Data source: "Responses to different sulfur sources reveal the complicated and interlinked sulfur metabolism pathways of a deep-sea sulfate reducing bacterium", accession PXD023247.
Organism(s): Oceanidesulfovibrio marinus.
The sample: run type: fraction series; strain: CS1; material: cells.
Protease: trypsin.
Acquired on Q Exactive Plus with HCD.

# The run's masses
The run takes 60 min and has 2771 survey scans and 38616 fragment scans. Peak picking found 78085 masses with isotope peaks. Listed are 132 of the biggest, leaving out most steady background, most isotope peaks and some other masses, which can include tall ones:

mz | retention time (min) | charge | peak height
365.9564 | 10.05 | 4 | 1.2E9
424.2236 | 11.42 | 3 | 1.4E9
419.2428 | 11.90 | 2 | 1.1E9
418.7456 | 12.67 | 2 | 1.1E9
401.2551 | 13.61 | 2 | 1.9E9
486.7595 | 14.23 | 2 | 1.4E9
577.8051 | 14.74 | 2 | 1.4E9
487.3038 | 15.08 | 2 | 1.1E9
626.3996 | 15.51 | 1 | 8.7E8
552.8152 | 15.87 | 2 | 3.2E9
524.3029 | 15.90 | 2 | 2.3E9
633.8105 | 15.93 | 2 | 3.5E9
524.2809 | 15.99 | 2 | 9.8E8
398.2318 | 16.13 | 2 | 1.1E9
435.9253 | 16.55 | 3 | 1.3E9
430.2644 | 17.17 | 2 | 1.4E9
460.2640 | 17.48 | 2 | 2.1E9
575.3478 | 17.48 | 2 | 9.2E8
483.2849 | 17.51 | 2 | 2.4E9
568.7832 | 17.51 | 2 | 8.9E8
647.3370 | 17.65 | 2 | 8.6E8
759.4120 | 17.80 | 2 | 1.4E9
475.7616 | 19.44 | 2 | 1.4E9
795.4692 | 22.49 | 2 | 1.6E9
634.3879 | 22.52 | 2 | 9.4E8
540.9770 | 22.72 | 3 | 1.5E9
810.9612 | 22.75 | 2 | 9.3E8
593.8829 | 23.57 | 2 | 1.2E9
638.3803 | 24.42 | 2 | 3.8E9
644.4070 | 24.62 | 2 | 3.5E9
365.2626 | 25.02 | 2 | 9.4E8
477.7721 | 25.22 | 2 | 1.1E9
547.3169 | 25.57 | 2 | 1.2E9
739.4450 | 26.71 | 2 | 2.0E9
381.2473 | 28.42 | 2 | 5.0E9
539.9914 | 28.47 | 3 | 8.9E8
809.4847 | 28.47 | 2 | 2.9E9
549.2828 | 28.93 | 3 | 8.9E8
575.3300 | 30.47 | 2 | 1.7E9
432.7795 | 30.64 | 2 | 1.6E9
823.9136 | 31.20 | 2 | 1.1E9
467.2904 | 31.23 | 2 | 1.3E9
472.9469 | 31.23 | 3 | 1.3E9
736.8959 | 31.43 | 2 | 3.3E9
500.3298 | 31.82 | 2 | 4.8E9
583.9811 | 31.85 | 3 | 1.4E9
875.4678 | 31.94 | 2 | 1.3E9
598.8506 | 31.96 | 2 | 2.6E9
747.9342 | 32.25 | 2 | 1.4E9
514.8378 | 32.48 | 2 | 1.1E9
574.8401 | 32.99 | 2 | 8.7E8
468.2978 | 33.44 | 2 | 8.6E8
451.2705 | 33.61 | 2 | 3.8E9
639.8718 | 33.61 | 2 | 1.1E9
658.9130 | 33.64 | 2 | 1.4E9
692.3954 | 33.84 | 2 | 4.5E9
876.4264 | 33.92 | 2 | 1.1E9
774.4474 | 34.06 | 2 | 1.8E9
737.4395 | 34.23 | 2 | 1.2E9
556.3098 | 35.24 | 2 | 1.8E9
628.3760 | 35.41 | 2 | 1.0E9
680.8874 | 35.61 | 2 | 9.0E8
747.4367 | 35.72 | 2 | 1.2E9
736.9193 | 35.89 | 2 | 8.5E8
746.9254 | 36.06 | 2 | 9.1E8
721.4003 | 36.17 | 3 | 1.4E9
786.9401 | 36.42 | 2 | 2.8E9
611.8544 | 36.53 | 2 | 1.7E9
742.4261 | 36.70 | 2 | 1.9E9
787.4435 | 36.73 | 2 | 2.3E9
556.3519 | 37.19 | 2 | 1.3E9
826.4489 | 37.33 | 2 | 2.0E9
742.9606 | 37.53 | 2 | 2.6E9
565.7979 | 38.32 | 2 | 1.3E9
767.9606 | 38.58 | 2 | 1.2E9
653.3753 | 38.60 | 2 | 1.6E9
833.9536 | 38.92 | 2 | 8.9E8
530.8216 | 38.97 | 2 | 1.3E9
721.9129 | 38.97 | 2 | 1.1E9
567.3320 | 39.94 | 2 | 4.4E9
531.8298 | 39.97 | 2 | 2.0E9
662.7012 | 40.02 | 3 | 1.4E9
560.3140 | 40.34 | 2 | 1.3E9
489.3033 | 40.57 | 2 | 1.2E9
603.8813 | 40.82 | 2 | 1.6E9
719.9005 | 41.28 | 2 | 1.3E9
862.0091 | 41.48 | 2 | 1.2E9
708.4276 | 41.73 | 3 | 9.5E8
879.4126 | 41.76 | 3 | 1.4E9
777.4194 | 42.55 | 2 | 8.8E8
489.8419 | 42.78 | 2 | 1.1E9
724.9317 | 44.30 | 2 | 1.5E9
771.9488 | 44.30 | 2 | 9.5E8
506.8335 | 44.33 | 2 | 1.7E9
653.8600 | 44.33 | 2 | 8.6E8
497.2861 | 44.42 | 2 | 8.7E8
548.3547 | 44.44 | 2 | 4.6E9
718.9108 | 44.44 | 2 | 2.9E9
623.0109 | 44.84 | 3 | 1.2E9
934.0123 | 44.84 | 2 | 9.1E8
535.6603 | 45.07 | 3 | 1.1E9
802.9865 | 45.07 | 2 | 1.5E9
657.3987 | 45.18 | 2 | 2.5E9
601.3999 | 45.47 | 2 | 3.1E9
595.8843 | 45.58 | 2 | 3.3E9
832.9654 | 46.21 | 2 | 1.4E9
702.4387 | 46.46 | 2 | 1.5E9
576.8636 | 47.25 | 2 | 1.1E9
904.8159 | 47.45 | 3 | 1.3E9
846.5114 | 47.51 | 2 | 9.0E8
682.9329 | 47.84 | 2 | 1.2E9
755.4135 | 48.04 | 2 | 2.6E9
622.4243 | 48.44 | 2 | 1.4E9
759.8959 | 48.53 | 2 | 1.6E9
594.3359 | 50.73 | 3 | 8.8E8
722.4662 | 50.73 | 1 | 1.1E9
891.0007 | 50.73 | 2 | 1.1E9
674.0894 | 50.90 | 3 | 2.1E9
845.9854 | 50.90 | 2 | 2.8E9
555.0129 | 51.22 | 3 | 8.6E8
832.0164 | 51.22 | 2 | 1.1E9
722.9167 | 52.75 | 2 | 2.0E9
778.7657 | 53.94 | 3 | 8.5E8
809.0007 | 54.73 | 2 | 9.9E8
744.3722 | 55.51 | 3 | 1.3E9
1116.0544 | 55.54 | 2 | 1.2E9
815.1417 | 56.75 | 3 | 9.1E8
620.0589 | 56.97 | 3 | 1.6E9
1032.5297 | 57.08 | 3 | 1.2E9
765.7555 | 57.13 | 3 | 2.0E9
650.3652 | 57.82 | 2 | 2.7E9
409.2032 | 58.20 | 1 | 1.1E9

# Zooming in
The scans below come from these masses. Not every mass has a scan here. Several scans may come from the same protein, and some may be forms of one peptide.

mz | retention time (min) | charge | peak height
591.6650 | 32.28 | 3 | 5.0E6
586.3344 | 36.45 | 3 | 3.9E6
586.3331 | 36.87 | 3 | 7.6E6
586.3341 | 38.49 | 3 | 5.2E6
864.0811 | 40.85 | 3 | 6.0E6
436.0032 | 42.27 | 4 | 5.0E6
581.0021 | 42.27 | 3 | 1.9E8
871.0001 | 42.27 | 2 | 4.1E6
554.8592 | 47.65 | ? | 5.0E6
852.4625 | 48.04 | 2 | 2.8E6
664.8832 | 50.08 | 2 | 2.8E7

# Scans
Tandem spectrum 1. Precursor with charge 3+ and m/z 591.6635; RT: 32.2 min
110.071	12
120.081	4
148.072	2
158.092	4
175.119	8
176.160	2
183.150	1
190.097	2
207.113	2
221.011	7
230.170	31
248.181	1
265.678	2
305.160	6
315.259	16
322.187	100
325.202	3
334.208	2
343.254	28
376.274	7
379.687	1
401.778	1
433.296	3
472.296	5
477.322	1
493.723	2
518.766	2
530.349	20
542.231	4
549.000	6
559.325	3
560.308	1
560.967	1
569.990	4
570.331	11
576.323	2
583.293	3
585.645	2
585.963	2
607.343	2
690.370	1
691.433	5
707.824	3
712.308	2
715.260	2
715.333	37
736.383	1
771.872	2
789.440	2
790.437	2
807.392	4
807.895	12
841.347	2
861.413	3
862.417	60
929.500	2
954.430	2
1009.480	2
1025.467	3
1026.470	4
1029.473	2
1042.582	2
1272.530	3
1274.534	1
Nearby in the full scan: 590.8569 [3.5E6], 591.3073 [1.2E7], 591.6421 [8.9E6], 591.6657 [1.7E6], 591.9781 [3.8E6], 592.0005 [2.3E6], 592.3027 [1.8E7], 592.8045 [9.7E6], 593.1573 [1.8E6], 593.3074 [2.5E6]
Peptide matches: {"[+229.1629]-IGM[+15.9949]ELGM[+15.9949]IHPGK[+229.1629]": "98%"}
From: Peroxiredoxin (DQK91_00535, A0A6P1ZPG7)
Fragment assignments: 110.071 (imm(H)), 230.170 (tag ion), 265.678 (y3²⁺), 315.259 (a1), 334.208 (y4²⁺), 343.254 (b1), 376.274 (y1), 433.296 (y2), 530.349 (y3), 570.331 (p-CH4SO³⁺), 789.440 (b5), 929.500 (b7-CH4SO), 1042.582 (b8-CH4SO)

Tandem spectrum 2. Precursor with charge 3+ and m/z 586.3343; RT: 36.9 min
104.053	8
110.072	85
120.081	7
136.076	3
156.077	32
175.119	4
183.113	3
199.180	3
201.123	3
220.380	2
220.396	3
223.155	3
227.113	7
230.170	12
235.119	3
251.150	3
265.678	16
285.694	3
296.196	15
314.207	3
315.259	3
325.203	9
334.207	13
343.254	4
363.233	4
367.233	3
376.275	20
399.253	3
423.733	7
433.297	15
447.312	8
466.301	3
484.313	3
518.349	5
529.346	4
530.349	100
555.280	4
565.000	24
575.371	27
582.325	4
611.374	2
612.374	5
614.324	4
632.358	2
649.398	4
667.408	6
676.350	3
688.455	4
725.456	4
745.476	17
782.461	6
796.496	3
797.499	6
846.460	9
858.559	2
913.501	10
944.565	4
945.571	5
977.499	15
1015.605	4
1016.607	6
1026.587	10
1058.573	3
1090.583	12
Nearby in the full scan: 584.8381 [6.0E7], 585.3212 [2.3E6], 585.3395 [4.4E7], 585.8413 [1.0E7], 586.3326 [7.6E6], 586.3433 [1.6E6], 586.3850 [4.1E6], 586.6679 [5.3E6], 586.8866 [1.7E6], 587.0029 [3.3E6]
Against scan 1, the neutral mass is about 15.99 Da lighter. Recurring here: scan 1's b1, y1, y2, y3, y3²⁺ and y4²⁺.
Peptide matches: {"[+229.1629]-IGM[+15.9949]ELGMIHPGK[+229.1629]": "99%"}
From: Peroxiredoxin (DQK91_00535, A0A6P1ZPG7)
Fragment assignments: 104.053 (imm(M)), 110.072 (imm(H)), 223.155 (int IH-CO), 230.170 (tag ion), 235.119 (int HP), 251.150 (int IH), 265.678 (y3²⁺), 315.259 (a1), 334.207 (y4²⁺), 343.254 (b1), 376.275 (y1), 433.297 (y2), 530.349 (y3), 565.000 (p-CH4SO³⁺), 614.324 (b9²⁺), 649.398 (y4-H2O), 667.408 (y4), 676.350 (b4), 782.461 (b6-CH4SO), 846.460 (b6), 913.501 (b7-CH4SO), 977.499 (b7), 1026.587 (b8-CH4SO), 1090.583 (b8)

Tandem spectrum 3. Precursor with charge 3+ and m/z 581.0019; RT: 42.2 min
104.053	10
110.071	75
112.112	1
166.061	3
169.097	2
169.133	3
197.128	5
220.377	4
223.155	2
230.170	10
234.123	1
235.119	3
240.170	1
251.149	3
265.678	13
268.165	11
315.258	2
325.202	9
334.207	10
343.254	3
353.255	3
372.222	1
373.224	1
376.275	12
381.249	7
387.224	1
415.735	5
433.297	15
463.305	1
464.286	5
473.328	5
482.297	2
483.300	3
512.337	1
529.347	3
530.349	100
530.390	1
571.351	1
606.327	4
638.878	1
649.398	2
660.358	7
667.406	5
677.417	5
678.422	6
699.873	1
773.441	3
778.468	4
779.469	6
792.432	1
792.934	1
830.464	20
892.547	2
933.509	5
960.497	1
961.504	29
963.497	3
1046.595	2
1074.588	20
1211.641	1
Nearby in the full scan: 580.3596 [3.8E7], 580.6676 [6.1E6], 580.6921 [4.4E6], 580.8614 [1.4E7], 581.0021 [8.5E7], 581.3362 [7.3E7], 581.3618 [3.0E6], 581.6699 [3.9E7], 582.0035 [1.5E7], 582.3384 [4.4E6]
Relative to scan 2, the neutral mass is about 16.00 Da lighter. The peaks in common include that scan's b1, y1, y2, y3, y3²⁺, y4 and y4²⁺. Shifted by that mass, divided by the ion's charge: that scan's b4 to 660.358, b6 to 830.464, b7 to 961.504, b8 to 1074.588, b9²⁺ to 606.327.
Peptide matches: {"[+229.1629]-IGMELGMIHPGK[+229.1629]": "99%"}
From: Peroxiredoxin (DQK91_00535, A0A6P1ZPG7)
Fragment assignments: 104.053 (imm(M)), 110.071 (imm(H)), 223.155 (int IH-CO), 230.170 (tag ion), 235.119 (int HP), 251.149 (int IH), 265.678 (y3²⁺), 315.258 (a1), 334.207 (y4²⁺), 343.254 (b1), 376.275 (y1), 433.297 (y2), 512.337 (y3-H2O), 530.349 (y3), 606.327 (b9²⁺), 649.398 (y4-H2O), 660.358 (b4), 667.406 (y4), 699.873 (y11²⁺), 773.441 (b5), 830.464 (b6), 933.509 (a7), 961.504 (b7), 1046.595 (a8), 1074.588 (b8), 1211.641 (b9)

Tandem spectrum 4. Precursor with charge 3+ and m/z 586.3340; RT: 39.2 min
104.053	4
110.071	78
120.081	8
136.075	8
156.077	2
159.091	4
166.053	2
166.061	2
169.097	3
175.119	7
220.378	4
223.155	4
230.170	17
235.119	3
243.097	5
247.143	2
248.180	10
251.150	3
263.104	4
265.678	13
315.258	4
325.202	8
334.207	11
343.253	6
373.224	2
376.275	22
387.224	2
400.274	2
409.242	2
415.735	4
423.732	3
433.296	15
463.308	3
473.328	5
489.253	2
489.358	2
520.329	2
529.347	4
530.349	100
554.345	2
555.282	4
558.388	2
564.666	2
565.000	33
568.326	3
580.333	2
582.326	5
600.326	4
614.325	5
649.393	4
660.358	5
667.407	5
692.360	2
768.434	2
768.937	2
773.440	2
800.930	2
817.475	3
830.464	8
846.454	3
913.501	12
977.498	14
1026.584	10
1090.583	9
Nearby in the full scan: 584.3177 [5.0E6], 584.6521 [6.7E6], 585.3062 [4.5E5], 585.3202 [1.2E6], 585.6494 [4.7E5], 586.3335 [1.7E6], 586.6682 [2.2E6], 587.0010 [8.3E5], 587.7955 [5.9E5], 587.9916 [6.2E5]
The same precursor as scan 2, but 2 min later. A modification may sit on another residue here, which would move the fragments between the two sites. The peaks in common include scan 2's b8, b9²⁺, y1, y2, y3, y3²⁺, y4 and y4²⁺.
Peptide matches: {"[+229.1629]-IGMELGM[+15.9949]IHPGK[+229.1629]": "99%"}
From: Peroxiredoxin (DQK91_00535, A0A6P1ZPG7)
Fragment assignments: 104.053 (imm(M)), 110.071 (imm(H)), 223.155 (int IH-CO), 230.170 (tag ion), 235.119 (int HP), 251.150 (int IH), 265.678 (y3²⁺), 315.258 (a1), 334.207 (y4²⁺), 343.253 (b1), 376.275 (y1), 400.274 (b2), 433.296 (y2), 530.349 (y3), 565.000 (p-CH4SO³⁺), 580.333 (p-H2O³⁺), 614.325 (b9²⁺), 649.393 (y4-H2O), 660.358 (b4), 667.407 (y4), 773.440 (b5), 830.464 (b6), 913.501 (b7-CH4SO), 977.498 (b7), 1026.584 (b8-CH4SO), 1090.583 (b8)

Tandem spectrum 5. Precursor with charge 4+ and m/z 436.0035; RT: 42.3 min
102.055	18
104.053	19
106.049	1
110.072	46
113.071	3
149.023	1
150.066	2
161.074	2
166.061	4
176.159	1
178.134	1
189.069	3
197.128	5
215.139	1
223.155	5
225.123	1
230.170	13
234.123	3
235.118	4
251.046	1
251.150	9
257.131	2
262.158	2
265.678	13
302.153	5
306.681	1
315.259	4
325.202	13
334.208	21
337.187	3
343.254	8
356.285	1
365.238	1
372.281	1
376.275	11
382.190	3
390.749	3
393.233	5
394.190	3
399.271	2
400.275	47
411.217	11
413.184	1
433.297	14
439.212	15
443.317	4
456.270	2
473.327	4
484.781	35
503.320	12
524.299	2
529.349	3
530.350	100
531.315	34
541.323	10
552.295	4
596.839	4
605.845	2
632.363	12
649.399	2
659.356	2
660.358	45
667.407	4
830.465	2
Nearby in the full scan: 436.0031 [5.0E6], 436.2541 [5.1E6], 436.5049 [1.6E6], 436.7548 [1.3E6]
Same neutral mass as scan 3, at another charge and at about the same time. Recurring here: that scan's b4, b6, y1, y2, y3, y3²⁺, y4 and y4²⁺.
Peptide matches: {"[+229.1629]-IGMELGMIHPGK[+229.1629]": "99%"}
From: Peroxiredoxin (DQK91_00535, A0A6P1ZPG7)
Fragment assignments: 102.055 (imm(E)), 104.053 (imm(M)), 110.072 (imm(H)), 161.074 (int GM-CO), 189.069 (int GM), 223.155 (int IH-CO), 230.170 (tag ion), 235.118 (int HP), 251.150 (int IH), 265.678 (y3²⁺), 302.153 (int LGM), 315.259 (a1), 334.208 (y4²⁺), 343.254 (b1), 372.281 (a2), 376.275 (y1), 382.190 (int MIH), 390.749 (y5²⁺), 400.275 (b2), 433.297 (y2), 439.212 (int GMIH), 456.270 (y6²⁺), 484.781 (y7²⁺), 503.320 (a3), 530.350 (y3), 531.315 (b3), 541.323 (y8²⁺), 596.839 (y9-H2O²⁺), 605.845 (y9²⁺), 632.363 (a4), 649.399 (y4-H2O), 660.358 (b4), 667.407 (y4), 830.465 (b6)

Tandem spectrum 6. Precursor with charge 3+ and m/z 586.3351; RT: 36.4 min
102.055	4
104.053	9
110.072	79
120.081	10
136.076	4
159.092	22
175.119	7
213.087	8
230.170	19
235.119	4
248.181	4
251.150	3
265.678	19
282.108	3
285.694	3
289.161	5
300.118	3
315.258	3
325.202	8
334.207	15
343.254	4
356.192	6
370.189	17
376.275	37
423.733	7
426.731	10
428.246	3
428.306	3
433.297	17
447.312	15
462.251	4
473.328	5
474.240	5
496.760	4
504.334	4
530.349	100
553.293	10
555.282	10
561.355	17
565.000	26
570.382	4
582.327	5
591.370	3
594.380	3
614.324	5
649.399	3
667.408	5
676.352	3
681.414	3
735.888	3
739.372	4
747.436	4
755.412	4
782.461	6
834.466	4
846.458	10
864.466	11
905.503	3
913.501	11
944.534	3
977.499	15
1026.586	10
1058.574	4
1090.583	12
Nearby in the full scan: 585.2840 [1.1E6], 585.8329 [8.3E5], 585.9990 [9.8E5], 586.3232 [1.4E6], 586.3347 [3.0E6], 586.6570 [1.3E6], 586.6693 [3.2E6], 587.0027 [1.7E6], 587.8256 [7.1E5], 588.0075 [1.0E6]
Same precursor as scan 2. Recurring here: scan 2's b8, b9²⁺, y1, y2, y3, y3²⁺, y4 and y4²⁺.
Peptide matches: {"[+229.1629]-IGM[+15.9949]ELGMIHPGK[+229.1629]": "99%"}
From: Peroxiredoxin (DQK91_00535, A0A6P1ZPG7)
Fragment assignments: 102.055 (imm(E)), 104.053 (imm(M)), 110.072 (imm(H)), 230.170 (tag ion), 235.119 (int HP), 251.150 (int IH), 265.678 (y3²⁺), 315.258 (a1), 334.207 (y4²⁺), 343.254 (b1), 376.275 (y1), 433.297 (y2), 530.349 (y3), 565.000 (p-CH4SO³⁺), 614.324 (b9²⁺), 649.399 (y4-H2O), 667.408 (y4), 676.352 (b4), 782.461 (b6-CH4SO), 846.458 (b6), 913.501 (b7-CH4SO), 977.499 (b7), 1026.586 (b8-CH4SO), 1090.583 (b8)

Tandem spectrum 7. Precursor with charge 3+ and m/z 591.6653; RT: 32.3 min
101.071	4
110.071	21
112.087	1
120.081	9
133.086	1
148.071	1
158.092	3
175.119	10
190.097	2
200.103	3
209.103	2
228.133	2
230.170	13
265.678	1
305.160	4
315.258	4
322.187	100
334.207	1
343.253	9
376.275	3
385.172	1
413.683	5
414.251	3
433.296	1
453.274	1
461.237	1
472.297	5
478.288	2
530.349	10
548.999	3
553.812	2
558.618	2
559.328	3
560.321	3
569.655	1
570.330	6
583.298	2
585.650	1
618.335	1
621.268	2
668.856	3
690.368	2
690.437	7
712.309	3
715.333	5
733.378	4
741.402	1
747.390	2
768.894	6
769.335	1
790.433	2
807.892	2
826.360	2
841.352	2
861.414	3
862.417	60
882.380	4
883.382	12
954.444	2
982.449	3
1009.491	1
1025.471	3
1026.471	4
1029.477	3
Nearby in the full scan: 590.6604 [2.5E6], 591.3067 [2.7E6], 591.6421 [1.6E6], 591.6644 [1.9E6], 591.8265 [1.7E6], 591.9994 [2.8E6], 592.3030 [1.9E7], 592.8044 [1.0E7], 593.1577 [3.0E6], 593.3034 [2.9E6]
Same precursor as scan 1 and at about the same time. Shared peaks include scan 1's b1, y1, y2, y3, y3²⁺ and y4²⁺.
Peptide matches: {"[+229.1629]-IGM[+15.9949]ELGM[+15.9949]IHPGK[+229.1629]": "90%"}
From: Peroxiredoxin (DQK91_00535, A0A6P1ZPG7)
Fragment assignments: 110.071 (imm(H)), 230.170 (tag ion), 265.678 (y3²⁺), 315.258 (a1), 334.207 (y4²⁺), 343.253 (b1), 376.275 (y1), 433.296 (y2), 530.349 (y3), 570.330 (p-CH4SO³⁺)

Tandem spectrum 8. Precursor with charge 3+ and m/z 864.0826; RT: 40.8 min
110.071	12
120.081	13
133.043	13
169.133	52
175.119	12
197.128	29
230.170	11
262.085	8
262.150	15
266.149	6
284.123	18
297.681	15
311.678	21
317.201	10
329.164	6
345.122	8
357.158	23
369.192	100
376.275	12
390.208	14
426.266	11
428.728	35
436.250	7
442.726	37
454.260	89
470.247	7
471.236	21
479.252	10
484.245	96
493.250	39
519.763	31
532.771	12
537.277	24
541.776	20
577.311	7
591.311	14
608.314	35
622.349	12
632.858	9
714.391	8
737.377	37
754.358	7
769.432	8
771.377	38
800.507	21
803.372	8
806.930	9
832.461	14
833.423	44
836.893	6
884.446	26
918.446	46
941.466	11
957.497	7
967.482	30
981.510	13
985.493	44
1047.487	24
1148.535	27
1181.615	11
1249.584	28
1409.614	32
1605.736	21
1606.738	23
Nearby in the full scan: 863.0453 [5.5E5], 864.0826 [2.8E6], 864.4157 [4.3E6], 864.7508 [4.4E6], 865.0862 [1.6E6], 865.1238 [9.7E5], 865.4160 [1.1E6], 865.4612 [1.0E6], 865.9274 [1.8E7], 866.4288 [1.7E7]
Peptide matches: {"[+229.1629]-SHPADFTPVC[+57.0215]TTEFYAFQSR": "99%"}
From: Peroxiredoxin (DQK91_00535, A0A6P1ZPG7)
Fragment assignments: 110.071 (imm(H)), 120.081 (imm(F)), 133.043 (imm(C(cam))), 169.133 (int PV-CO), 175.119 (y1), 197.128 (int PV), 230.170 (tag ion), 262.085 (int C[+57.0215]T), 262.150 (y2), 284.123 (int PAD), 311.678 (b4²⁺), 317.201 (b1), 357.158 (int PVC[+57.0215]), 369.192 (b5²⁺), 390.208 (y3), 426.266 (a2), 436.250 (b2-H2O), 442.726 (b6²⁺), 454.260 (b2), 484.245 (b7-H2O²⁺), 493.250 (b7²⁺), 532.771 (b8-H2O²⁺), 537.277 (y4), 541.776 (b8²⁺), 591.311 (b9²⁺), 608.314 (y5), 622.349 (b4), 737.377 (b5), 754.358 (y6-NH3), 771.377 (y6), 803.372 (y13²⁺), 836.893 (b13²⁺), 884.446 (b6), 918.446 (y7), 957.497 (a7), 967.482 (b7-H2O), 985.493 (b7), 1047.487 (y8), 1148.535 (y9), 1181.615 (b9), 1249.584 (y10), 1409.614 (y11), 1605.736 (y13), 1606.738 (y13 13C)

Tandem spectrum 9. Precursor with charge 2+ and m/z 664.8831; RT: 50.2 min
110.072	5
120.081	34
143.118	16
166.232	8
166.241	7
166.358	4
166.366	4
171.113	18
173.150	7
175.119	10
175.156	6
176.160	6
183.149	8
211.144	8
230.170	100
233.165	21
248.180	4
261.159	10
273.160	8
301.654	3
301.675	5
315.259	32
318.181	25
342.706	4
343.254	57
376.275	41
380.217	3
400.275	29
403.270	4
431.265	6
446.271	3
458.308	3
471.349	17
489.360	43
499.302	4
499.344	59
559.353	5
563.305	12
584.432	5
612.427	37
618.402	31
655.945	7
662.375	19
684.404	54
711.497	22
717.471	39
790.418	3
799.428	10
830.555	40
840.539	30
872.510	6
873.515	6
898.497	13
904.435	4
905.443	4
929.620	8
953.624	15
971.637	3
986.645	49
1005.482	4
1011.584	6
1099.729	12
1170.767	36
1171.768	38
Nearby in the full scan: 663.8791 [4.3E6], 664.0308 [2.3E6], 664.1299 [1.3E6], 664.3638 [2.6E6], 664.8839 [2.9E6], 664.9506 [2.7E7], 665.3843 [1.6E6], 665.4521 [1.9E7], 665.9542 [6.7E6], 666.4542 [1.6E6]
Peptide matches: {"AVFIVDPEGILR": "99%"}
From: Peroxiredoxin (DQK91_00535, A0A6P1ZPG7)
Fragment assignments: 120.081 (imm(F)), 143.118 (a2), 171.113 (b2), 175.119 (y1), 318.181 (b3), 342.706 (y6²⁺), 403.270 (a4), 431.265 (b4), 458.308 (y4), 684.404 (y6), 799.428 (y7), 898.497 (y8), 1011.584 (y9)

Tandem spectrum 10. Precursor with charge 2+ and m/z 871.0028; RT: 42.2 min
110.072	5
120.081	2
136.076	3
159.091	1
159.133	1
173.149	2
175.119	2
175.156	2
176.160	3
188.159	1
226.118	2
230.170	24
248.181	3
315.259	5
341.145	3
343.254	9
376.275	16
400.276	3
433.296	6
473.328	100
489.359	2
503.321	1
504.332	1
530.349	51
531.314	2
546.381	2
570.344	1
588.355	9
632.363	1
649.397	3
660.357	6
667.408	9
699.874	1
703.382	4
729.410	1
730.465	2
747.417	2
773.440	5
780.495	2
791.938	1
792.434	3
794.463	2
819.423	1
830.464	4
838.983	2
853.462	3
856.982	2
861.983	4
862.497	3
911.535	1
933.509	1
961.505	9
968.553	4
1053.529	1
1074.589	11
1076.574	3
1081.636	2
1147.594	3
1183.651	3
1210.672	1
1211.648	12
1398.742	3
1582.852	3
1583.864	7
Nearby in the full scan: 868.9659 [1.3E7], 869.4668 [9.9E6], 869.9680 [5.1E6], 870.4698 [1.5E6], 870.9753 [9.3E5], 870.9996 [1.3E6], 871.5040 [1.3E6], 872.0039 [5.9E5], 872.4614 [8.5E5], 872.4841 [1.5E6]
Same neutral mass as scan 5, in a different charge state and at about the same time. Shared peaks include scan 5's b2, b3, b4, b6, y1, y2, y3 and y4.
Peptide matches: {"[+229.1629]-IGMELGMIHPGK[+229.1629]": "99%"}
From: Peroxiredoxin (DQK91_00535, A0A6P1ZPG7)
Fragment assignments: 110.072 (imm(H)), 230.170 (tag ion), 315.259 (a1), 343.254 (b1), 376.275 (y1), 400.276 (b2), 433.296 (y2), 503.321 (a3), 530.349 (y3), 531.314 (b3), 632.363 (a4), 649.397 (y4-H2O), 660.357 (b4), 667.408 (y4), 699.874 (y11²⁺), 773.440 (b5), 780.495 (y5), 830.464 (b6), 911.535 (y6), 933.509 (a7), 961.505 (b7), 968.553 (y7), 1074.589 (b8), 1081.636 (y8), 1183.651 (a9), 1210.672 (y9), 1211.648 (b9), 1398.742 (y11)

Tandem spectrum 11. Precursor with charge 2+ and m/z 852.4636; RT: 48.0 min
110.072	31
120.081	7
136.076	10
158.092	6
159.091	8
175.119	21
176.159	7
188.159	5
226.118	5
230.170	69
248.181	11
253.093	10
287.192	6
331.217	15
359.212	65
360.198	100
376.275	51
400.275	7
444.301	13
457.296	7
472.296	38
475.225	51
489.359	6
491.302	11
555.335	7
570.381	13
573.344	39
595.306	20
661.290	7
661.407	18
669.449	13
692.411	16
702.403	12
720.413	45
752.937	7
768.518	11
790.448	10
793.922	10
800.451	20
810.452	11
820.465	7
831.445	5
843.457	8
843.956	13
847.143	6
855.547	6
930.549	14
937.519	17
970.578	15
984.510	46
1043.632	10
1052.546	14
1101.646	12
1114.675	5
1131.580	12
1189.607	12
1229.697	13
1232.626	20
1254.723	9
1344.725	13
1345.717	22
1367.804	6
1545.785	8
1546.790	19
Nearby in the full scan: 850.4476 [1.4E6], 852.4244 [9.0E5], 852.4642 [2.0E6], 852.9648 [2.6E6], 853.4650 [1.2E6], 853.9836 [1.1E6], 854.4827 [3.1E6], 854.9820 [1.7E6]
Peptide matches: {"[+229.1629]-EITFPIIADDQGR": "99%"}
From: Peroxiredoxin (DQK91_00535, A0A6P1ZPG7)
Fragment assignments: 120.081 (imm(F)), 158.092 (y1-NH3), 175.119 (y1), 230.170 (tag ion), 331.217 (a1), 359.212 (b1), 360.198 (y3), 444.301 (a2), 472.296 (b2), 475.225 (y4), 555.335 (b3-H2O), 573.344 (b3), 661.290 (y6), 702.403 (b4-H2O), 720.413 (b4), 843.457 (p-H2O²⁺), 843.956 (p-NH3²⁺), 930.549 (b6), 984.510 (y9), 1043.632 (b7), 1114.675 (b8), 1131.580 (y10), 1229.697 (b9), 1232.626 (y11), 1344.725 (b10), 1345.717 (y12)

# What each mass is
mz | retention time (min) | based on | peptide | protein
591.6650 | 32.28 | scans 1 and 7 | [+229.1629]-IGM[+15.9949]ELGM[+15.9949]IHPGK[+229.1629] | Peroxiredoxin (A0A6P1ZPG7)
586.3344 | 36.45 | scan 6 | [+229.1629]-IGM[+15.9949]ELGMIHPGK[+229.1629] | Peroxiredoxin (A0A6P1ZPG7)
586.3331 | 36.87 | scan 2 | [+229.1629]-IGM[+15.9949]ELGMIHPGK[+229.1629] | Peroxiredoxin (A0A6P1ZPG7)
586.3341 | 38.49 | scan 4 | [+229.1629]-IGMELGM[+15.9949]IHPGK[+229.1629] | Peroxiredoxin (A0A6P1ZPG7)
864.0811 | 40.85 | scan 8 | [+229.1629]-SHPADFTPVC[+57.0215]TTEFYAFQSR | Peroxiredoxin (A0A6P1ZPG7)
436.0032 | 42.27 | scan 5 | [+229.1629]-IGMELGMIHPGK[+229.1629] | Peroxiredoxin (A0A6P1ZPG7)
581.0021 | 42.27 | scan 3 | [+229.1629]-IGMELGMIHPGK[+229.1629] | Peroxiredoxin (A0A6P1ZPG7)
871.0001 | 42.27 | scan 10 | [+229.1629]-IGMELGMIHPGK[+229.1629] | Peroxiredoxin (A0A6P1ZPG7)
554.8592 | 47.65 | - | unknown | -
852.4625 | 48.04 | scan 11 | [+229.1629]-EITFPIIADDQGR | Peroxiredoxin (A0A6P1ZPG7)
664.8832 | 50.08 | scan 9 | AVFIVDPEGILR | Peroxiredoxin (A0A6P1ZPG7)

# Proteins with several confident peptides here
- Scans 1, 2, 3, 4, 5, 6, 7, 8, 9, 10 and 11: 4 peptides of Peroxiredoxin (DQK91_00535, A0A6P1ZPG7). These scans cover residues 40-59, 95-119 and 126-137 of its 216 residues.